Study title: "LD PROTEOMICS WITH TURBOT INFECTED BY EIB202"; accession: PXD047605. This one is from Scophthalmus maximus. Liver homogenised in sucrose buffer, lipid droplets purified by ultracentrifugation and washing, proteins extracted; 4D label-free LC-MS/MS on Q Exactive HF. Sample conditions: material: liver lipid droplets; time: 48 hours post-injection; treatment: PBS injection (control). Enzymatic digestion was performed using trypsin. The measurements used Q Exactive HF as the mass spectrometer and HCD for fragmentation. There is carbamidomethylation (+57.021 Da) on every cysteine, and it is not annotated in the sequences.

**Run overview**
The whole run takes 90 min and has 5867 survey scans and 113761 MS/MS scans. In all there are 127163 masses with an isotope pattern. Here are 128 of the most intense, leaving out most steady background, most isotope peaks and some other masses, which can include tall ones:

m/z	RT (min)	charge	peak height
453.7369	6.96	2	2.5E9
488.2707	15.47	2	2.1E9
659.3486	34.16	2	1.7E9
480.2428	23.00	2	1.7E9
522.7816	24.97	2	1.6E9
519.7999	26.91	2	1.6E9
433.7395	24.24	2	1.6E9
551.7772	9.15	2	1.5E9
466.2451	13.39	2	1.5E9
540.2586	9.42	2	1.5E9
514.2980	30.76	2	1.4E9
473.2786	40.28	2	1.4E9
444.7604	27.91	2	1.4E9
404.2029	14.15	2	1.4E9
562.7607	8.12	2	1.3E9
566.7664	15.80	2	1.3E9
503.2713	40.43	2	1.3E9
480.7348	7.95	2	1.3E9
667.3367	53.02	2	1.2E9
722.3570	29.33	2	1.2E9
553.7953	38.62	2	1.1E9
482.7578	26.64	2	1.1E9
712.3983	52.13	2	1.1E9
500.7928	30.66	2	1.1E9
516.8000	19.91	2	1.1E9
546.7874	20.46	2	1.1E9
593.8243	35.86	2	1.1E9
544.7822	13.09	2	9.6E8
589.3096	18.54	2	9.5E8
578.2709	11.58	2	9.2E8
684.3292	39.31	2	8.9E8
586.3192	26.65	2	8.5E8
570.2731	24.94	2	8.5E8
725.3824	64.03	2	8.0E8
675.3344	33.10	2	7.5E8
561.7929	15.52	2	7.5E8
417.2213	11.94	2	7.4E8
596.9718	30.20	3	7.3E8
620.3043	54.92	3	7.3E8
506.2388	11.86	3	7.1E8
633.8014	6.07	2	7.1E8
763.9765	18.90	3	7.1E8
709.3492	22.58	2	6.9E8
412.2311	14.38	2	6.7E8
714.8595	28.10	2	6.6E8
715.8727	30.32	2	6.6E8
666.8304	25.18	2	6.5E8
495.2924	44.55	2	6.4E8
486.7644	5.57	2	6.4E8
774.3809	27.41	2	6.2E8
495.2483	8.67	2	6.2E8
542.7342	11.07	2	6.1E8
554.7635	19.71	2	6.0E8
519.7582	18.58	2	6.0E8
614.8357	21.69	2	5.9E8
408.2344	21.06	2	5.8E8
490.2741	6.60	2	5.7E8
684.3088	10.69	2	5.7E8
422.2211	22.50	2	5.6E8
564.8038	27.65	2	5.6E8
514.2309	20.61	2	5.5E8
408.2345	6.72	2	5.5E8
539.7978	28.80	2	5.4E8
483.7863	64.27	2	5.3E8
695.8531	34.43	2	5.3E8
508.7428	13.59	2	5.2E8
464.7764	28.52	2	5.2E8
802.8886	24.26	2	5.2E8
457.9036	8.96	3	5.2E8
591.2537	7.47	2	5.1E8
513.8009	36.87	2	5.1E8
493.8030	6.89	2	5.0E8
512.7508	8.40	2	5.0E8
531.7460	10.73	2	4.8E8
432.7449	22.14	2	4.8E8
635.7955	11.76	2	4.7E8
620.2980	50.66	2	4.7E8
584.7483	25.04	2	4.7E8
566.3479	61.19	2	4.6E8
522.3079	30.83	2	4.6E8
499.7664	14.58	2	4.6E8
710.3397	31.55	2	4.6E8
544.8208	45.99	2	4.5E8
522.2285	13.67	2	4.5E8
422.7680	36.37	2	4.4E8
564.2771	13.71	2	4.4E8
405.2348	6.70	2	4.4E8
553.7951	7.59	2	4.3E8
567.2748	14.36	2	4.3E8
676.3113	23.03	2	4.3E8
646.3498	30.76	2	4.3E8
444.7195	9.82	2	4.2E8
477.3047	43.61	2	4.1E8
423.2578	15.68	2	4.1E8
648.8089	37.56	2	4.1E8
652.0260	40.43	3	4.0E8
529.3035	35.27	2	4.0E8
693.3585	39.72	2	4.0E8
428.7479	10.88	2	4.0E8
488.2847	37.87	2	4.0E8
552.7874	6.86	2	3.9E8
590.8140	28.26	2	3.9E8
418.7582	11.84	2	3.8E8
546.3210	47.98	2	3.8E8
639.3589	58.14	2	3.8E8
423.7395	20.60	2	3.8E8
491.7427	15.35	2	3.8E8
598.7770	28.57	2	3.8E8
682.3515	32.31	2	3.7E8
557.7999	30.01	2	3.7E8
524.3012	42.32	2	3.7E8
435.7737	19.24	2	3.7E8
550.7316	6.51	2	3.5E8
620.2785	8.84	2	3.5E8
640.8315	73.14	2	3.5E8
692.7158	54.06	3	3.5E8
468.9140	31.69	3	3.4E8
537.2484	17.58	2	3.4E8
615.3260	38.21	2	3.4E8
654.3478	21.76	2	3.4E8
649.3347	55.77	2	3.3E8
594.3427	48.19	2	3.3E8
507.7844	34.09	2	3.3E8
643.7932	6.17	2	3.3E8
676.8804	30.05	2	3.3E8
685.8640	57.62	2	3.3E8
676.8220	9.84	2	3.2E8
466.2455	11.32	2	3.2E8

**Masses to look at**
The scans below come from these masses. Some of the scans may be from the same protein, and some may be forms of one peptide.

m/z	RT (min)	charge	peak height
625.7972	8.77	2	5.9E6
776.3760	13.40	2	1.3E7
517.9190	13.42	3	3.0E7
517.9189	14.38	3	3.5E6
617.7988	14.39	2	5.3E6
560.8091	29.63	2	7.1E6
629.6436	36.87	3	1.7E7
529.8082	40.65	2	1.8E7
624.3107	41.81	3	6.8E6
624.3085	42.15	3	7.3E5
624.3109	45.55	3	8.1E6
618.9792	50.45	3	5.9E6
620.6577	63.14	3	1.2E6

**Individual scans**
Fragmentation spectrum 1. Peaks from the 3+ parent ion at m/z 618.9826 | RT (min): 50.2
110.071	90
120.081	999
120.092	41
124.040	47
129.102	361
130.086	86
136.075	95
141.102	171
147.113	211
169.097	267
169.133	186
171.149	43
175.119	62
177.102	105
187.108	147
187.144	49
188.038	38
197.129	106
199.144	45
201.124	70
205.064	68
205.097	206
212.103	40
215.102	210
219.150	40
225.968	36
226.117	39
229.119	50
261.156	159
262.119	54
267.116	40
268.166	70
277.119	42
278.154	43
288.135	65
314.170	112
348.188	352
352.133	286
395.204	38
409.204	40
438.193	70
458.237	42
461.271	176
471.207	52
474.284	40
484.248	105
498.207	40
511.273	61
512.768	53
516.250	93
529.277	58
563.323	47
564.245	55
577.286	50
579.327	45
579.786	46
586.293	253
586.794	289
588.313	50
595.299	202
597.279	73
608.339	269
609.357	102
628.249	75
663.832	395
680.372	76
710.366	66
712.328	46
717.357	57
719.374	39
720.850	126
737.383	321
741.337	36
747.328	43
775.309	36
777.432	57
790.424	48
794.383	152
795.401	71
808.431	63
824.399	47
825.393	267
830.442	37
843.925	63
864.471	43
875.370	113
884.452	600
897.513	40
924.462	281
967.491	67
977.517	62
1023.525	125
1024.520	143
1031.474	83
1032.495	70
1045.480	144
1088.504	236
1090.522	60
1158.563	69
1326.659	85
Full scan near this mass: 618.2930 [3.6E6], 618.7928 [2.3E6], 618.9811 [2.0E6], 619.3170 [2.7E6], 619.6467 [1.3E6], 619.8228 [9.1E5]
Matched peaks: 110.071 (immonium H); 120.081 (immonium F); 129.102 (y1-18); 130.086 (y1-17); 141.102 (a2); 147.113 (y1); 169.097 (b2); 205.097 (y3(2+)); 268.166 (b3); 278.154 (y2); 438.193 (y7(2+)); 458.237 (PVFN internal); 511.273 (b5-18); 529.277 (b5); 579.786 (y10(2+)); 595.299 (y16(3+)); 663.832 (y12(2+)); 712.328 (y13-17(2+)); 720.850 (y13(2+)); 794.383 (y14(2+)); 843.925 (y15(2+)); 875.370 (y7); 1045.480 (y9); 1158.563 (y10); 1326.659 (y12)
Assignment: APVFNPALGIHEAEMMK, probability 0.99
Likely interfering peptide: LSCETGVISVQTALYGR/3 at m/z 618.66, with 175.119 (y1); 201.124 (b2); 395.204 (y3); 579.327 (y5); 680.372 (y6); 747.328 (b7); 808.431 (y7)

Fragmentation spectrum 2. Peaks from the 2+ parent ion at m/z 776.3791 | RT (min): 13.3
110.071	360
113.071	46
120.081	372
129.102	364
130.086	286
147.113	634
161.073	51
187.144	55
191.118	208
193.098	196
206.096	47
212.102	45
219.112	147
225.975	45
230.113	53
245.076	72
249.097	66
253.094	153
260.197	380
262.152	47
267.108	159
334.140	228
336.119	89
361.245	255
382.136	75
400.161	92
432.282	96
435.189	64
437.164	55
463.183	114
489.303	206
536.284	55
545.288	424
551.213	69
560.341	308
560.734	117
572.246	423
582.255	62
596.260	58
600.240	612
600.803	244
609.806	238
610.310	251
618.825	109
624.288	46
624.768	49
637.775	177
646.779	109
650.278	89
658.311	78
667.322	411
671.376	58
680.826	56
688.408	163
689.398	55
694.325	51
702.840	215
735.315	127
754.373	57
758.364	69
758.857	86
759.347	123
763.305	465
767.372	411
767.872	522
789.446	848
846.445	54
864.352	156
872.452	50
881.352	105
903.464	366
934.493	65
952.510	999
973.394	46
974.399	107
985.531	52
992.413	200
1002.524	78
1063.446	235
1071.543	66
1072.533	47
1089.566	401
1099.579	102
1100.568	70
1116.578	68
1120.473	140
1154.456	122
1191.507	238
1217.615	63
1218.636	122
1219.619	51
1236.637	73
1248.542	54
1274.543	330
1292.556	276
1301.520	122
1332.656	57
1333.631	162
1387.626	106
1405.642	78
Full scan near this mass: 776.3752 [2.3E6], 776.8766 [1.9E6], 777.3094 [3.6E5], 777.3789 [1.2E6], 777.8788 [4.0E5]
Matched peaks: 110.071 (immonium H); 120.081 (immonium F); 129.102 (y1-18); 130.086 (y1-17); 147.113 (y1); 191.118 (a2); 212.102 (TQ-18 internal); 219.112 (b2); 230.113 (TQ internal); 245.076 (DE internal); 249.097 (EH-18 internal); 260.197 (y2); 267.108 (EH internal); 334.140 (b3); 361.245 (y3); 382.136 (DEH internal); 432.282 (y4); 435.189 (a4); 463.183 (b4); 489.303 (y5); 536.284 (y10-18(2+)); 545.288 (y10(2+)); 560.341 (y6); 560.734 (b10(2+)); 572.246 (a5); 596.260 (b11(2+)); 600.240 (b5); 600.803 (y11-18(2+)); 609.806 (y11(2+)); 610.310 (y11(2+) iso1); 637.775 (b12-18(2+)); 646.779 (b12(2+)); 658.311 (y12-18(2+)); 667.322 (y12(2+)); 671.376 (y7-17); 688.408 (y7); 694.325 (b13-18(2+)); 702.840 (y13(2+)); 735.315 (a6); 763.305 (b6); 767.372 (prec-18(2+)); 767.872 (prec-17(2+)); 789.446 (y8); 864.352 (b7); 934.493 (y9-18); 952.510 (y9); 974.399 (b8-18); 992.413 (b8); 1063.446 (b9); 1072.533 (y10-17); 1089.566 (y10); 1120.473 (b10); 1191.507 (b11); 1274.543 (b12-18); 1292.556 (b12); 1333.631 (y12); 1387.626 (b13-18); 1405.642 (b13)
Assignment: FADEHYTQAGATIK, probability 0.99

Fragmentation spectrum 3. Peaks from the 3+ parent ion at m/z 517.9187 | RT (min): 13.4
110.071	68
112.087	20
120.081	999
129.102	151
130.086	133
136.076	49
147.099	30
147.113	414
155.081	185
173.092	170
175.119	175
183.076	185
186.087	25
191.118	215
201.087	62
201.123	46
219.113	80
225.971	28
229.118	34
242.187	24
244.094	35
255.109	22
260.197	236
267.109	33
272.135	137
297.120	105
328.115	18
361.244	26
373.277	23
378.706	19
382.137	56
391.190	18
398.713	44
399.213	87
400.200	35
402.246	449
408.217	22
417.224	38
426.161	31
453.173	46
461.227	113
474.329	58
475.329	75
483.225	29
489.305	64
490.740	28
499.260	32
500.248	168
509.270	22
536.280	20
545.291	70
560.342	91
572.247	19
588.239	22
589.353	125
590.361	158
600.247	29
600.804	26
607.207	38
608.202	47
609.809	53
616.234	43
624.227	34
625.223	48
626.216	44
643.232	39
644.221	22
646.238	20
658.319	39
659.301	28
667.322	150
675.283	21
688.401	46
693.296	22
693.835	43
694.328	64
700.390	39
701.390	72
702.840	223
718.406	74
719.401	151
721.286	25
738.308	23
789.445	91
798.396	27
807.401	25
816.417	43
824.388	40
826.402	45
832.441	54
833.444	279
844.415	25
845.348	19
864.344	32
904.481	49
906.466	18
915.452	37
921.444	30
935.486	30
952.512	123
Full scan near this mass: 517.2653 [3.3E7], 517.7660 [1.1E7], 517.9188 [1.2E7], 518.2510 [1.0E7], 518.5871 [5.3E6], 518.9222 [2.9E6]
Same neutral mass as scan 2, in a different charge state and at about the same time. Recurring here: scan 2's y6, y7, y8, y9, y10(2+), y11(2+), y12(2+) and y13(2+).
Matched peaks: 110.071 (immonium H); 120.081 (immonium F); 129.102 (y1-18); 130.086 (y1-17); 136.076 (immonium Y); 147.113 (y1); 155.081 (AT-18 internal); 173.092 (AT internal); 191.118 (a2); 219.113 (b2); 242.187 (y2-18); 260.197 (y2); 267.109 (EH internal); 361.244 (y3); 382.137 (DEH internal); 453.173 (ADEH internal); 489.305 (y5); 536.280 (y10-18(2+)); 545.291 (y10(2+)); 560.342 (y6); 572.247 (a5); 600.247 (b5); 600.804 (y11-18(2+)); 609.809 (y11(2+)); 658.319 (y12-18(2+)); 667.322 (y12(2+)); 688.401 (y7); 693.835 (y13-18(2+)); 702.840 (y13(2+)); 789.445 (y8); 864.344 (b7); 935.486 (y9-17); 952.512 (y9)
Assignment: FADEHYTQAGATIK, probability 0.99

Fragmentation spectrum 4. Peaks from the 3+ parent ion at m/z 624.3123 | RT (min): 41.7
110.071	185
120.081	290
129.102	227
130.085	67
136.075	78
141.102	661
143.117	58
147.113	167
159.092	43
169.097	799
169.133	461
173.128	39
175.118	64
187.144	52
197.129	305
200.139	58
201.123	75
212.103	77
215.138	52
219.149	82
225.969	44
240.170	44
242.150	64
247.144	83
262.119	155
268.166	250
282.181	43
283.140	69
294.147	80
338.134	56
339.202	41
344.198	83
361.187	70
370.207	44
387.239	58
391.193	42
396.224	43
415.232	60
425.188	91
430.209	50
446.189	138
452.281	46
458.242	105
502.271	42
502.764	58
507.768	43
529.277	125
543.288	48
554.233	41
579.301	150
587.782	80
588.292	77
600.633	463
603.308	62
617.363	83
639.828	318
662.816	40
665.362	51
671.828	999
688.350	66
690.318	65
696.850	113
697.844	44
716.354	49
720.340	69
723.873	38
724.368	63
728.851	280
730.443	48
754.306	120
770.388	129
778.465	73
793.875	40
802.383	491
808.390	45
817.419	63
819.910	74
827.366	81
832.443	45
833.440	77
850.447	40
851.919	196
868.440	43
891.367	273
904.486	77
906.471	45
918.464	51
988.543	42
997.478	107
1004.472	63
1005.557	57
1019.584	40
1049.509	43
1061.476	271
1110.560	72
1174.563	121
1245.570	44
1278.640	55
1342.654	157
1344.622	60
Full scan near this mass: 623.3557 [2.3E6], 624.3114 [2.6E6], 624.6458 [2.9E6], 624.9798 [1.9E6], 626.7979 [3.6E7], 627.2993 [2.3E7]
Compared with scan 1, the neutral mass is about 15.99 Da heavier. Shared peaks include scan 1's b2, b3, b5 and y1. Shifted by that mass, divided by the ion's charge: scan 1's y2 to 294.147, y7 to 891.367, y7(2+) to 446.189, y9 to 1061.476, y10 to 1174.563.
Matched peaks: 110.071 (immonium H); 120.081 (immonium F); 129.102 (y1-18); 130.085 (y1-17); 141.102 (a2); 147.113 (y1); 169.097 (b2); 169.133 (PV-28 internal); 197.129 (PV internal); 212.103 (NP internal); 219.149 (VF-28 internal); 240.170 (a3); 242.150 (ALG internal); 247.144 (VF internal); 262.119 (FN internal); 268.166 (b3); 282.181 (PAL internal); 283.140 (NPA internal); 294.147 (y2); 339.202 (PALG internal); 344.198 (PVF internal); 361.187 (VFN internal); 387.239 (a4); 396.224 (NPAL internal); 415.232 (b4); 425.188 (y3); 430.209 (FNPA internal); 446.189 (y7(2+)); 458.242 (PVFN internal); 529.277 (b5); 554.233 (y4); 587.782 (y10(2+)); 600.633 (y16(3+)); 639.828 (y12-64(2+)); 662.816 (y12-18(2+)); 671.828 (y12(2+)); 690.318 (y6-64); 696.850 (y13-64(2+)); 720.340 (y13-17(2+)); 723.873 (b14(2+)); 724.368 (b14(2+) iso1); 728.851 (y13(2+)); 754.306 (y6); 770.388 (y14-64(2+)); 793.875 (y14-17(2+)); 802.383 (y14(2+)); 827.366 (y7-64); 850.447 (b9-17); 851.919 (y15(2+)); 891.367 (y7); 997.478 (y9-64); 1061.476 (y9); 1110.560 (y10-64); 1174.563 (y10); 1342.654 (y12)
Assignment: APVFNPALGIHEAEMM(+15.99)K, probability 0.90 or APVFNPALGIHEAEM(+15.99)MK, probability 0.10

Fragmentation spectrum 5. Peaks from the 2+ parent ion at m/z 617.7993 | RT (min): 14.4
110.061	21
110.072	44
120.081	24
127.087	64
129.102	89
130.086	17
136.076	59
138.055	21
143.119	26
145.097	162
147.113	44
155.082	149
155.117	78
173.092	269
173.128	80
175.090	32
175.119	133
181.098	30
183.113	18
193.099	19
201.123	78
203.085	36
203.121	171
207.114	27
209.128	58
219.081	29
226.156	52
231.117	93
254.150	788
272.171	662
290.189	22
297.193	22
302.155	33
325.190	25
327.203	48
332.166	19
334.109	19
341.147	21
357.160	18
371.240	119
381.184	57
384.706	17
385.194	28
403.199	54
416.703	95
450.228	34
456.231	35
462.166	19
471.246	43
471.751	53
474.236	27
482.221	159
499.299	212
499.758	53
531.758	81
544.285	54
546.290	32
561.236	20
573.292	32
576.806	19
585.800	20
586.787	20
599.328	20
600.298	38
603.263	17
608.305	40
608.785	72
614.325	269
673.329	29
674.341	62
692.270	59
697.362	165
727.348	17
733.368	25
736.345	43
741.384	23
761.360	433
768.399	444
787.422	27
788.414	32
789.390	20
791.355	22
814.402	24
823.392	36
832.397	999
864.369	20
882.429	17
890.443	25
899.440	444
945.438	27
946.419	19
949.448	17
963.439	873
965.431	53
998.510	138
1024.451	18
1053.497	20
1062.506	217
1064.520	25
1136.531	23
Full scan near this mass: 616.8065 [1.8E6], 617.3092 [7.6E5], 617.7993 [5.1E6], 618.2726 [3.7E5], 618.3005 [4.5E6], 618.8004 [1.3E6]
Matched peaks: 145.097 (a2); 155.082 (b2-18); 173.092 (b2); 173.128 (TV-28 internal); 175.090 (MA-28 internal); 175.119 (y1); 183.113 (TV-18 internal); 201.123 (TV internal); 203.085 (MA internal); 203.121 (VM-28 internal); 219.081 (AM(+15.99) internal); 231.117 (VM internal); 254.150 (b3-18); 272.171 (y2); 302.155 (VMA internal); 332.166 (TVM internal); 334.109 (AM(+15.99)D internal); 371.240 (y3); 381.184 (y6(2+)); 384.706 (y7-64(2+)); 385.194 (b4-18); 403.199 (b4); 416.703 (y7(2+)); 456.231 (b5-18); 462.166 (AM(+15.99)DQ internal); 474.236 (b5); 482.221 (y8(2+)); 499.299 (y4); 499.758 (y9-64(2+)); 531.758 (y9(2+)); 585.800 (prec-64(2+)); 603.263 (b6-18); 614.325 (y5); 697.362 (y6-64); 761.360 (y6); 768.399 (y7-64); 832.397 (y7); 899.440 (y8-64); 998.510 (y9-64); 1062.506 (y9)
Assignment: ATVMAM(+15.99)DQVPR, probability 0.99

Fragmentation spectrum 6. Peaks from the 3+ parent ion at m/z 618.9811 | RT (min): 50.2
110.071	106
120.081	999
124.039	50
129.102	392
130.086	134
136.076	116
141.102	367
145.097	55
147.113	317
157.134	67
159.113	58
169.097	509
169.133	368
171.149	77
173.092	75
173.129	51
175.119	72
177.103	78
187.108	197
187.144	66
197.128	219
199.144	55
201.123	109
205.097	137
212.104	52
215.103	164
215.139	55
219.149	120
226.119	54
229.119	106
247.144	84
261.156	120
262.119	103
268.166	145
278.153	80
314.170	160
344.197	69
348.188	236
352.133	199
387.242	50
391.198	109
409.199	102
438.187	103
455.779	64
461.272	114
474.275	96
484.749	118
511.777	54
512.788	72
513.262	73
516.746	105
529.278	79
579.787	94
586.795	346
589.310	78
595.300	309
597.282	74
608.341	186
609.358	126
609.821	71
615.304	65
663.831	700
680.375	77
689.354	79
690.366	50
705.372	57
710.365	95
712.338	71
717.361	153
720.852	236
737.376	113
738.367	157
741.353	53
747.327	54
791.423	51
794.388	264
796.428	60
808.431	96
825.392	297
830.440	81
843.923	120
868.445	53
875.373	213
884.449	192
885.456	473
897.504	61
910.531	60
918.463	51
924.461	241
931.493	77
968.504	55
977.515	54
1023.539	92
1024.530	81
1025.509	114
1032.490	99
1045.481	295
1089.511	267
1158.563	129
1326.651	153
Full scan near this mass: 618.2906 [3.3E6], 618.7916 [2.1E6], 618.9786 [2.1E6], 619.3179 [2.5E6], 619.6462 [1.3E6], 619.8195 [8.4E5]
The same precursor as scan 1 and at about the same time. Shared peaks include scan 1's y10, y10(2+), y12, y12(2+), y13(2+), y14(2+), y15(2+) and y16(3+).
Matched peaks: 110.071 (immonium H); 120.081 (immonium F); 129.102 (y1-18); 130.086 (y1-17); 141.102 (a2); 147.113 (y1); 169.097 (b2); 205.097 (y3(2+)); 268.166 (b3); 278.153 (y2); 344.197 (PVF internal); 409.199 (y3); 438.187 (y7(2+)); 529.278 (b5); 579.787 (y10(2+)); 595.300 (y16(3+)); 615.304 (y11(2+)); 663.831 (y12(2+)); 712.338 (y13-17(2+)); 720.852 (y13(2+)); 794.388 (y14(2+)); 843.923 (y15(2+)); 875.373 (y7); 1045.481 (y9); 1158.563 (y10); 1326.651 (y12)
Assignment: APVFNPALGIHEAEMMK, probability 0.99

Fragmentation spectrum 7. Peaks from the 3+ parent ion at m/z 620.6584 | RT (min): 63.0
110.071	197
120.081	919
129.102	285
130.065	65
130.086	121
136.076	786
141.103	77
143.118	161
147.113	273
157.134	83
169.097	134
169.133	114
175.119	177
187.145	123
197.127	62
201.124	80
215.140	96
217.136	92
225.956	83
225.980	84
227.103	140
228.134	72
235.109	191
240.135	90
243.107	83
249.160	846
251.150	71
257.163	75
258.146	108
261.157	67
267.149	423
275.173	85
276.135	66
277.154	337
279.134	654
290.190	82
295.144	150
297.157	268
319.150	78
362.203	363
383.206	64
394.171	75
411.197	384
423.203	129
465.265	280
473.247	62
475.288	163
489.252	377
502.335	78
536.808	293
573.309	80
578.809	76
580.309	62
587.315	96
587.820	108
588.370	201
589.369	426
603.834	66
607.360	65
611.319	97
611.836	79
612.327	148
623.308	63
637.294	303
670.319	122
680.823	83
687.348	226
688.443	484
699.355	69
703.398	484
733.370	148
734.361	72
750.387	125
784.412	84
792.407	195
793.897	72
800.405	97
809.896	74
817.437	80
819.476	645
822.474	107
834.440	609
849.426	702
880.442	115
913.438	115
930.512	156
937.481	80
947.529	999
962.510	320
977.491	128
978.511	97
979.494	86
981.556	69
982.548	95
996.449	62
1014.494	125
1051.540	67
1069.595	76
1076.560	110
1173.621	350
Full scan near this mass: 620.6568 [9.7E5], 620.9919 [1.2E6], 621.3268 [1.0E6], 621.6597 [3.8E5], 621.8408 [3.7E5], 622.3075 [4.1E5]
Matched peaks: 129.102 (y1-18); 130.086 (y1-17); 136.076 (immonium Y); 147.113 (y1); 249.160 (a2); 257.163 (y2-18); 258.146 (y2-17); 275.173 (y2); 277.154 (b2); 297.157 (PAQ internal); 362.203 (y3); 411.197 (PAQN internal); 465.265 (y8-18(2+)); 475.288 (y4); 573.309 (b5); 578.809 (y10-17(2+)); 587.315 (y10(2+)); 587.820 (y10(2+) iso1); 588.370 (y5); 637.294 (PAQNPE internal); 670.319 (b6-17); 687.348 (b6); 699.355 (y12-18(2+)); 703.398 (y6); 784.412 (b7); 792.407 (y14(2+)); 834.440 (y7); 913.438 (b8); 930.512 (y8-17); 947.529 (y8); 1076.560 (y9); 1173.621 (y10)
Assignment: IYPAQNPELMDLLSQK, probability 0.99

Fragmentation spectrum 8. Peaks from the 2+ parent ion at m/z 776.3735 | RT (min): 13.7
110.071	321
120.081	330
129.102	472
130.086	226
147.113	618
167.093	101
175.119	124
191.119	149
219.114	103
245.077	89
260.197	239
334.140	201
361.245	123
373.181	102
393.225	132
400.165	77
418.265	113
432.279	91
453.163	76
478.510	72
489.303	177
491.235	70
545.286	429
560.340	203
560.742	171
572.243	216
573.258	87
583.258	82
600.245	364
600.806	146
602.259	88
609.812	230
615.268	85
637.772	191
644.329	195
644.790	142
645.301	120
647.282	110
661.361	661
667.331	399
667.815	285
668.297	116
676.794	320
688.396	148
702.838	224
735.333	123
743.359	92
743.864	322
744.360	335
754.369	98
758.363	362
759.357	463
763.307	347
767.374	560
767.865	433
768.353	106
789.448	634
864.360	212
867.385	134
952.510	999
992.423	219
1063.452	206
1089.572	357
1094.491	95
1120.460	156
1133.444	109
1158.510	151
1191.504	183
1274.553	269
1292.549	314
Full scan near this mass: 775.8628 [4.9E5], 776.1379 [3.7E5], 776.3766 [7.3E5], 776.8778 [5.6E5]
Same neutral mass as scan 3, in a different charge state and at about the same time. Shared peaks include that scan's y6, y7, y8, y9, y10(2+), y11(2+), y12(2+) and y13(2+).
Matched peaks: 110.071 (immonium H); 120.081 (immonium F); 129.102 (y1-18); 130.086 (y1-17); 147.113 (y1); 191.119 (a2); 219.114 (b2); 245.077 (DE internal); 260.197 (y2); 334.140 (b3); 361.245 (y3); 432.279 (y4); 489.303 (y5); 545.286 (y10(2+)); 560.340 (y6); 560.742 (b10(2+)); 572.243 (a5); 600.245 (b5); 600.806 (y11-18(2+)); 609.812 (y11(2+)); 637.772 (b12-18(2+)); 667.331 (y12(2+)); 688.396 (y7); 702.838 (y13(2+)); 763.307 (b6); 767.374 (prec-18(2+)); 767.865 (prec-17(2+)); 789.448 (y8); 864.360 (b7); 952.510 (y9); 992.423 (b8); 1063.452 (b9); 1089.572 (y10); 1120.460 (b10); 1191.504 (b11); 1274.553 (b12-18); 1292.549 (b12)
Assignment: FADEHYTQAGATIK, probability 0.99

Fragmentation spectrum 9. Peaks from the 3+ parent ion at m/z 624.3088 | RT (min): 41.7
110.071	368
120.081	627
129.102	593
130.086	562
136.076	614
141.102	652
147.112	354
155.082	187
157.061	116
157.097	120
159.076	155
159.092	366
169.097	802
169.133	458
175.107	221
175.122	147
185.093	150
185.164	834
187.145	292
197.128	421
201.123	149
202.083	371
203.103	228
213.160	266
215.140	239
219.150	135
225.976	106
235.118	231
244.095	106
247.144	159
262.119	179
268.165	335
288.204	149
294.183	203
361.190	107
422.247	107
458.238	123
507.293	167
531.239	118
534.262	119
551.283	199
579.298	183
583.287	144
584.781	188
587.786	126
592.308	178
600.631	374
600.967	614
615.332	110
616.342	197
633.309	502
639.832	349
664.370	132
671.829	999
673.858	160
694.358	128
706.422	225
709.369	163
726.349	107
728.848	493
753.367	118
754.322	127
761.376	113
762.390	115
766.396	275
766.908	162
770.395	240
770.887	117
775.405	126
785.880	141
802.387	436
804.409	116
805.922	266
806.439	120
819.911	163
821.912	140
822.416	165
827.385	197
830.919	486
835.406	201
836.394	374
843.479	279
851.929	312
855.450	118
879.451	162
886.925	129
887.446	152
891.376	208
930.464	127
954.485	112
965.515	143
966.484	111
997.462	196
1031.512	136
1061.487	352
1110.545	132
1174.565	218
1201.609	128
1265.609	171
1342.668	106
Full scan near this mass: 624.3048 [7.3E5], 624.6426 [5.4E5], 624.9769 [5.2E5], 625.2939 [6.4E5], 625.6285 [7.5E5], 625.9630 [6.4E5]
The same precursor as scan 4 and at about the same time. A modification may sit on another residue here, which would move the fragments between the two sites. Recurring here: that scan's y10, y10(2+), y12, y12(2+), y13(2+), y14(2+), y15(2+) and y16(3+).
Matched peaks: 110.071 (immonium H); 120.081 (immonium F); 129.102 (y1-18); 130.086 (y1-17); 141.102 (a2); 147.112 (y1); 169.097 (b2); 268.165 (b3); 361.190 (y3-64); 458.238 (PVFN internal); 531.239 (y9(2+)); 587.786 (y10(2+)); 600.631 (y16(3+)); 600.967 (y16(3+) iso1); 639.832 (y12-64(2+)); 671.829 (y12(2+)); 728.848 (y13(2+)); 754.322 (y6); 802.387 (y14(2+)); 851.929 (y15(2+)); 891.376 (y7); 1061.487 (y9); 1174.565 (y10); 1342.668 (y12)
Assignment: APVFNPALGIHEAEM(+15.99)MK, probability 0.50 or APVFNPALGIHEAEMM(+15.99)K, probability 0.45

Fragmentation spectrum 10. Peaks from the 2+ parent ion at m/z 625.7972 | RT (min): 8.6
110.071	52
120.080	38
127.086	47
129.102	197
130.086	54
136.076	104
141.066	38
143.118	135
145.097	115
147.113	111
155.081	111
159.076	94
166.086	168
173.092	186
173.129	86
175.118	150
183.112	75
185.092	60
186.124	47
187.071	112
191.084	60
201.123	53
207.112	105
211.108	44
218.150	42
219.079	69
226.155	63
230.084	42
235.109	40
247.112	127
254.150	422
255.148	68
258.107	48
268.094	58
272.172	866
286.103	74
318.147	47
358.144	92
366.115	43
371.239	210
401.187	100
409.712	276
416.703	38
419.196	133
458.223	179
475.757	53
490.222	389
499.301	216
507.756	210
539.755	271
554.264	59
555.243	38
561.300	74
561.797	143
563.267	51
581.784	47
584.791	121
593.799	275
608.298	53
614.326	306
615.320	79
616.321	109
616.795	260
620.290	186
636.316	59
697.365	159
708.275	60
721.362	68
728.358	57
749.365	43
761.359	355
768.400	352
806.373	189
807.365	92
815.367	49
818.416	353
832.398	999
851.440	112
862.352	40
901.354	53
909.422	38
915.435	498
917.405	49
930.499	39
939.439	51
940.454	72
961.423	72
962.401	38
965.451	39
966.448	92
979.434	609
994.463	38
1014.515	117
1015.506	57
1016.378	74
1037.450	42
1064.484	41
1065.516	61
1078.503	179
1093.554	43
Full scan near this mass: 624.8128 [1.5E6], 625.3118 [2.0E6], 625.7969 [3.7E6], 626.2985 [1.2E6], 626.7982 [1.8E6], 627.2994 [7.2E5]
Compared with scan 5, this peptide measures about 16.00 Da heavier. Recurring here: scan 5's y1, y2, y3, y4, y5, y6, y7 and y7(2+). Shifted by that mass, divided by the ion's charge: that scan's b4 to 419.196, y8(2+) to 490.222, y9 to 1078.503, y9(2+) to 539.755.
Matched peaks: 145.097 (a2); 155.081 (b2-18); 173.092 (b2); 173.129 (TV-28 internal); 175.118 (y1); 183.112 (TV-18 internal); 191.084 (M(+15.99)A-28 internal); 201.123 (TV internal); 219.079 (M(+15.99)A internal); 247.112 (VM(+15.99) internal); 254.150 (b3-18); 255.148 (y2-17); 272.172 (y2); 318.147 (VM(+15.99)A internal); 366.115 (M(+15.99)AM(+15.99) internal); 371.239 (y3); 401.187 (b4-18); 416.703 (y7(2+)); 419.196 (b4); 458.223 (y8-64(2+)); 490.222 (y8(2+)); 499.301 (y4); 507.756 (y9-64(2+)); 539.755 (y9(2+)); 593.799 (prec-64(2+)); 614.326 (y5); 616.795 (prec-18(2+)); 697.365 (y6-64); 761.359 (y6); 768.400 (y7-64); 815.367 (y7-17); 832.398 (y7); 915.435 (y8-64); 962.401 (b9-17); 1078.503 (y9)
Assignment: ATVM(+15.99)AM(+15.99)DQVPR, probability 0.99

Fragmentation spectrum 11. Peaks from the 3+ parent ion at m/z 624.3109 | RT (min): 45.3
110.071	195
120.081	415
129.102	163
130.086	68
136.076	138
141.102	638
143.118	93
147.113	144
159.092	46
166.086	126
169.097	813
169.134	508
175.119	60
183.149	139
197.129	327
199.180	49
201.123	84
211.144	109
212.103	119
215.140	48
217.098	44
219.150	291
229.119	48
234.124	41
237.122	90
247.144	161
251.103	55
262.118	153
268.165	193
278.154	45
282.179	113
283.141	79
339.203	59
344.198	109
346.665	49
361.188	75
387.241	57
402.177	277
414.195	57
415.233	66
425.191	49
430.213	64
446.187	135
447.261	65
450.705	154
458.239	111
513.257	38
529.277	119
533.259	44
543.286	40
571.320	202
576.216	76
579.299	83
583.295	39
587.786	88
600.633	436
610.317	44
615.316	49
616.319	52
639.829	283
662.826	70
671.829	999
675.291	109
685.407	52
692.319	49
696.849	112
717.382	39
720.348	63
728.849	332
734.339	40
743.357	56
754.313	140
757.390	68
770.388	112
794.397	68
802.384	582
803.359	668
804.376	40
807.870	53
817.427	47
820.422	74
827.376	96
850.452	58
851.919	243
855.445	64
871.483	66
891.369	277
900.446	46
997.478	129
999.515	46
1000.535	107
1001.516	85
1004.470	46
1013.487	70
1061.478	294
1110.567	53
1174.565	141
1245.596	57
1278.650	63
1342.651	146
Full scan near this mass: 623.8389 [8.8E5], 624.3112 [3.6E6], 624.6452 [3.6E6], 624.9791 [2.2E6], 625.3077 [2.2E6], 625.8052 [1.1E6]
The same precursor as scan 4, but 4 min later. A modification may sit on another residue here, which would move the fragments between the two sites. The peaks in common include scan 4's y10, y10(2+), y12, y12(2+), y13(2+), y14(2+), y15(2+) and y16(3+).
Matched peaks: 110.071 (immonium H); 120.081 (immonium F); 129.102 (y1-18); 130.086 (y1-17); 141.102 (a2); 147.113 (y1); 169.097 (b2); 169.134 (PV-28 internal); 197.129 (PV internal); 212.103 (NP internal); 219.150 (VF-28 internal); 234.124 (FN-28 internal); 247.144 (VF internal); 262.118 (FN internal); 268.165 (b3); 278.154 (y2); 282.179 (PAL internal); 283.141 (NPA internal); 339.203 (PALG internal); 344.198 (PVF internal); 361.188 (y3-64); 387.241 (a4); 415.233 (b4); 425.191 (y3); 446.187 (y7(2+)); 458.239 (PVFN internal); 529.277 (b5); 587.786 (y10(2+)); 600.633 (y16(3+)); 615.316 (b12-17(2+)); 639.829 (y12-64(2+)); 662.826 (y12-18(2+)); 671.829 (y12(2+)); 696.849 (y13-64(2+)); 728.849 (y13(2+)); 754.313 (y6); 770.388 (y14-64(2+)); 802.384 (y14(2+)); 827.376 (y7-64); 850.452 (b9-17); 851.919 (y15(2+)); 891.369 (y7); 900.446 (y16(2+)); 997.478 (y9-64); 1061.478 (y9); 1110.567 (y10-64); 1174.565 (y10); 1245.596 (y11); 1278.650 (y12-64); 1342.651 (y12)
Assignment: APVFNPALGIHEAEM(+15.99)MK, probability 0.90 or APVFNPALGIHEAEMM(+15.99)K, probability 0.05

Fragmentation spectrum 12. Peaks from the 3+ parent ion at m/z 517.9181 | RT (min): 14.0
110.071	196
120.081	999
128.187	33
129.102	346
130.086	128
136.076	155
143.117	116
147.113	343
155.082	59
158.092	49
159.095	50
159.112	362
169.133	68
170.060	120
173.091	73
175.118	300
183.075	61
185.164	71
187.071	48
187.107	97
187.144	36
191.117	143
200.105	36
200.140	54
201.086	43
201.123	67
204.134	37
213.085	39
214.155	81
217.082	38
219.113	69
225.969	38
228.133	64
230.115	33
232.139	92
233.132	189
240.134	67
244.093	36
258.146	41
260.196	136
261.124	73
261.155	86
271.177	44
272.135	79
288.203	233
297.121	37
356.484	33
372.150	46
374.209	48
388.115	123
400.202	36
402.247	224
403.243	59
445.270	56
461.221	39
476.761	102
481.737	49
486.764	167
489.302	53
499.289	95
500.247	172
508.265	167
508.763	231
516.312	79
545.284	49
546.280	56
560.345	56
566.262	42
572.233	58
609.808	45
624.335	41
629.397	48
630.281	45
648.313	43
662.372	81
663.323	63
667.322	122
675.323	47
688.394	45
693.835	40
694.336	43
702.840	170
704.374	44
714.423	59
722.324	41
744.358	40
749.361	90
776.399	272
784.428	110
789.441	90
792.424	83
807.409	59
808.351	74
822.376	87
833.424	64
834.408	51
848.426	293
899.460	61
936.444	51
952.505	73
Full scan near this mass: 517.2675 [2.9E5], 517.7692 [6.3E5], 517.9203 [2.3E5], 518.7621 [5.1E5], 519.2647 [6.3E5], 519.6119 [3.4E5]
Same neutral mass as scan 8, in a different charge state and at about the same time. The peaks in common include that scan's y6, y7, y8, y9, y10(2+), y11(2+), y12(2+) and y13(2+).
Matched peaks: 110.071 (immonium H); 120.081 (immonium F); 129.102 (y1-18); 130.086 (y1-17); 136.076 (immonium Y); 147.113 (y1); 191.117 (a2); 219.113 (b2); 230.115 (GAT internal); 260.196 (y2); 476.761 (y9(2+)); 489.302 (y5); 545.284 (y10(2+)); 560.345 (y6); 609.808 (y11(2+)); 667.322 (y12(2+)); 688.394 (y7); 693.835 (y13-18(2+)); 694.336 (y13-17(2+)); 702.840 (y13(2+)); 789.441 (y8); 952.505 (y9)
Assignment: FADEHYTQAGATIK, probability 0.99

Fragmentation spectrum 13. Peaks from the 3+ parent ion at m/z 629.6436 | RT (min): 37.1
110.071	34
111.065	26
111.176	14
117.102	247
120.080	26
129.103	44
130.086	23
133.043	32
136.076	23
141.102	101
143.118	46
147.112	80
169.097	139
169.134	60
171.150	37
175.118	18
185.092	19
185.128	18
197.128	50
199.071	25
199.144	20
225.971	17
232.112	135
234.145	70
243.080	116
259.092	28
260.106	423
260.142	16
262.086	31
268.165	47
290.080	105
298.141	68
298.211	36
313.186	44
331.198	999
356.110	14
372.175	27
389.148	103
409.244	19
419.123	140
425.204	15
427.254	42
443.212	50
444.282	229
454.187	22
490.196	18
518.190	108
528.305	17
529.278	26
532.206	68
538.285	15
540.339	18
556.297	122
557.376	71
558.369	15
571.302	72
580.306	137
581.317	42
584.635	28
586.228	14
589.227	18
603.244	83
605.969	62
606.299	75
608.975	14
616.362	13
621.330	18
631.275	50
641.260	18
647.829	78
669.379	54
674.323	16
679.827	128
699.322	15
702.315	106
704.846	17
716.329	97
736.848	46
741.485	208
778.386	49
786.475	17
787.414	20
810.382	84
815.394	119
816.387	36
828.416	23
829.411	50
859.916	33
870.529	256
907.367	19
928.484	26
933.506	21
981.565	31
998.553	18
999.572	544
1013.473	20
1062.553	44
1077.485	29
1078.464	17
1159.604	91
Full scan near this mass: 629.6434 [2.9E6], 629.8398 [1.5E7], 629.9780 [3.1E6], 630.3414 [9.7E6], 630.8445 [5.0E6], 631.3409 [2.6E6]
Compared with scan 4, this peptide measures about 15.99 Da heavier. Recurring here: scan 4's b2, b3, b5 and y1. Shifted by that mass, divided by the ion's charge: that scan's y7 to 907.367, y7(2+) to 454.187, y12(2+) to 679.827, y13(2+) to 736.848, y14(2+) to 810.382.
Matched peaks: 110.071 (immonium H); 120.080 (immonium F); 129.103 (y1-18); 130.086 (y1-17); 141.102 (a2); 147.112 (y1); 169.097 (b2); 268.165 (b3); 454.187 (y7(2+)); 529.278 (b5); 605.969 (y16(3+)); 606.299 (y16(3+) iso1); 641.260 (y5); 647.829 (y12-64(2+)); 679.827 (y12(2+)); 704.846 (y13-64(2+)); 736.848 (y13(2+)); 778.386 (y14-64(2+)); 810.382 (y14(2+)); 859.916 (y15(2+)); 907.367 (y7); 1013.473 (y9-64)
Assignment: APVFNPALGIHEAEM(+15.99)M(+15.99)K, probability 0.90

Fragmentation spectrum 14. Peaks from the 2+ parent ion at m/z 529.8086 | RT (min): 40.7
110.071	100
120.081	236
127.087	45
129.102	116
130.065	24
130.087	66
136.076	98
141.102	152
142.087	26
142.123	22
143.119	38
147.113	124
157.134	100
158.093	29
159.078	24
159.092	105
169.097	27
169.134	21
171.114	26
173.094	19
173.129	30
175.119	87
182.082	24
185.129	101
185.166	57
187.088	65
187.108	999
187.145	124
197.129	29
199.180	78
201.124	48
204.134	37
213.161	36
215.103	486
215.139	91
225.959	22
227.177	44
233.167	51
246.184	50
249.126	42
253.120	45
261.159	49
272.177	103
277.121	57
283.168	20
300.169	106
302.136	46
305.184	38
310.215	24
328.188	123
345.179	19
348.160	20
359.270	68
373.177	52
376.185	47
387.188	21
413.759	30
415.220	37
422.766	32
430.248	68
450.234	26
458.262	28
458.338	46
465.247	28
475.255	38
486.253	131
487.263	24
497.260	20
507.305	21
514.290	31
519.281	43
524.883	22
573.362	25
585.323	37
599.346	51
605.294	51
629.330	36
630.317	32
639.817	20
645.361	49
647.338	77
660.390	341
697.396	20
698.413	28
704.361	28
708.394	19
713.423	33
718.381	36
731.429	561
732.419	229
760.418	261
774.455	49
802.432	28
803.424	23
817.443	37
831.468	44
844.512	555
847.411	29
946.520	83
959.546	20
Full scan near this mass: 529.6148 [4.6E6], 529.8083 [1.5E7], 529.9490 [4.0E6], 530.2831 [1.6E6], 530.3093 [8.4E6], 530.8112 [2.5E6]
Matched peaks: 129.102 (y1-18); 130.087 (y1-17); 147.113 (y1); 157.134 (LA-28 internal); 159.078 (AS internal); 185.129 (LA internal); 185.166 (VL-28 internal); 187.108 (a2); 213.161 (VL internal); 215.103 (b2); 246.184 (y2); 302.136 (SDV internal); 328.188 (b3); 359.270 (y3); 387.188 (LASD internal); 413.759 (y8-18(2+)); 415.220 (SDVL internal); 422.766 (y8(2+)); 458.262 (a5); 458.338 (y4); 486.253 (b5); 573.362 (y5); 660.390 (y6); 713.423 (y7-18); 731.429 (y7); 844.512 (y8)
Assignment: DVLASDVLVK, probability 0.99

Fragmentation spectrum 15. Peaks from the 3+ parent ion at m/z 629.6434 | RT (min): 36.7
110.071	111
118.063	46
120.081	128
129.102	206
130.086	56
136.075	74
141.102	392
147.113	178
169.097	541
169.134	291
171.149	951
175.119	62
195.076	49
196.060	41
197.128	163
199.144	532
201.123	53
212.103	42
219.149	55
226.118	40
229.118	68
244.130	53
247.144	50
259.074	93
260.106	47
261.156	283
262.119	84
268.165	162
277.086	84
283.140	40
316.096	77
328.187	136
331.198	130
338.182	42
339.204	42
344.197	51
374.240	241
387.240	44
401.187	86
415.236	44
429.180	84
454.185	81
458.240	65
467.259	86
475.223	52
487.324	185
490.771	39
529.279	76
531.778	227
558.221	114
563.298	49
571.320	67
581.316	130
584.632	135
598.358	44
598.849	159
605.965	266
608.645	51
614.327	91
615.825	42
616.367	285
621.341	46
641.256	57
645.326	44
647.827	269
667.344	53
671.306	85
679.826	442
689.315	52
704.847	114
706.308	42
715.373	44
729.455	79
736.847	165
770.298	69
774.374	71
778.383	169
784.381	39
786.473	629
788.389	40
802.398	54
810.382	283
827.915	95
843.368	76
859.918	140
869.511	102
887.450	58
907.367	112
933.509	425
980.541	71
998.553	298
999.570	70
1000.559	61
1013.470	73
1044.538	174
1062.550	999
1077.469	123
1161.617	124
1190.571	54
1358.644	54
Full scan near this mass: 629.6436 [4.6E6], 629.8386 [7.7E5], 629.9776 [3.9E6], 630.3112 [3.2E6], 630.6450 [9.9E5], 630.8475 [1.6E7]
The same precursor as scan 13 and at about the same time. Shared peaks include that scan's y5, y7, y7(2+), y12(2+), y13(2+), y14(2+), y15(2+) and y16(3+).
Matched peaks: 110.071 (immonium H); 120.081 (immonium F); 129.102 (y1-18); 130.086 (y1-17); 141.102 (a2); 147.113 (y1); 169.097 (b2); 268.165 (b3); 283.140 (NPA internal); 339.204 (PALG internal); 344.197 (PVF internal); 387.240 (a4); 415.236 (b4); 454.185 (y7(2+)); 458.240 (PVFN internal); 529.279 (b5); 605.965 (y16(3+)); 641.256 (y5); 647.827 (y12-64(2+)); 671.306 (y12-17(2+)); 679.826 (y12(2+)); 704.847 (y13-64(2+)); 706.308 (y6-64); 736.847 (y13(2+)); 770.298 (y6); 778.383 (y14-64(2+)); 788.389 (b15-18(2+)); 810.382 (y14(2+)); 827.915 (y15-64(2+)); 843.368 (y7-64); 859.918 (y15(2+)); 907.367 (y7); 1013.470 (y9-64); 1077.469 (y9); 1358.644 (y12)
Assignment: APVFNPALGIHEAEM(+15.99)M(+15.99)K, probability 0.99

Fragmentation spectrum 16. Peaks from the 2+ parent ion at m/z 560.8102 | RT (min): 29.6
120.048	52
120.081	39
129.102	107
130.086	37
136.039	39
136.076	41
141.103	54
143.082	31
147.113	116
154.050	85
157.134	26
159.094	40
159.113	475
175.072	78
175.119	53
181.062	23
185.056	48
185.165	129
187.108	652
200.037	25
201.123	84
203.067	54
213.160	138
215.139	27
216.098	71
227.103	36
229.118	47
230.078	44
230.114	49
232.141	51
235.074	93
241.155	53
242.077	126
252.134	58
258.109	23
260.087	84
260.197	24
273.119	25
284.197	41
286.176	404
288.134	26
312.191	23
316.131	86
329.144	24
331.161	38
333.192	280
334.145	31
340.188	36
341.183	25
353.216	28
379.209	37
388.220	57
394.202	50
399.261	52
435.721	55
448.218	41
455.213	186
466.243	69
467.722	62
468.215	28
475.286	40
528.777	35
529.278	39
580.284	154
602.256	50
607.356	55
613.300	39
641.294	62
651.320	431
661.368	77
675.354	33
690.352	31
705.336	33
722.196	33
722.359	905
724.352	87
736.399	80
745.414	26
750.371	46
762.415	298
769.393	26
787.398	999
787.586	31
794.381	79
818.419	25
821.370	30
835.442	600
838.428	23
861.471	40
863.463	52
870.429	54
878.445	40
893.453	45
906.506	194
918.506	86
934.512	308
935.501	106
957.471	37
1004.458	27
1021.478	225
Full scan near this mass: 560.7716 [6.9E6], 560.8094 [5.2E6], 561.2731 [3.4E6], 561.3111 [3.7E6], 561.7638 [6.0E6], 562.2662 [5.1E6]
Matched peaks: 120.081 (immonium F); 143.082 (AA internal); 159.113 (a2); 175.119 (y1); 185.165 (VL-28 internal); 187.108 (b2); 213.160 (VL internal); 232.141 (y2); 273.119 (ANS internal); 284.197 (VLA internal); 286.176 (b3); 379.209 (y3); 399.261 (b4); 466.243 (y4); 580.284 (y5); 651.320 (y6); 705.336 (y7-17); 722.359 (y7); 818.419 (y8-17); 835.442 (y8); 934.512 (y9)
Assignment: SVVLAANSFGR, probability 0.99
Likely interfering peptide: DSGVTWNTLK/2 at m/z 560.78, with 147.113 (y1); 203.067 (b2); 260.087 (b3); 260.197 (y2); 475.286 (y4); 661.368 (y5); 762.415 (y6); 918.506 (y8)

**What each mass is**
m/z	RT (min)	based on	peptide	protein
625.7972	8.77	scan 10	ATVM(+15.99)AM(+15.99)DQVPR	nnt
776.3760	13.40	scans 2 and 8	FADEHYTQAGATIK	nnt
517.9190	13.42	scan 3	FADEHYTQAGATIK	nnt
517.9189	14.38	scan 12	FADEHYTQAGATIK	nnt
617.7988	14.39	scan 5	ATVMAM(+15.99)DQVPR	nnt
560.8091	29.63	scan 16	SVVLAANSFGR	nnt
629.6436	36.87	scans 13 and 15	APVFNPALGIHEAEM(+15.99)M(+15.99)K	nnt
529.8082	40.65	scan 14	DVLASDVLVK	nnt
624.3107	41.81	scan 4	APVFNPALGIHEAEMM(+15.99)K (site uncertain)	nnt
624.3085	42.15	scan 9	APVFNPALGIHEAEM(+15.99)MK (site uncertain)	nnt
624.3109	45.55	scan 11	APVFNPALGIHEAEM(+15.99)MK (site uncertain)	nnt
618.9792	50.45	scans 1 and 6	APVFNPALGIHEAEMMK	nnt
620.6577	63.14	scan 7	IYPAQNPELMDLLSQK	nnt

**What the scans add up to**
- Scans 1, 2, 3, 4, 5, 6, 7, 8, 9, 10, 11, 12, 13, 14, 15 and 16: 6 peptides of NAD(P) transhydrogenase, mitochondrial (nnt, A0A2U9CF93). These scans cover residues 102-115, 119-128, 131-147, 156-171, 173-183 and 204-214 of its 1087 residues.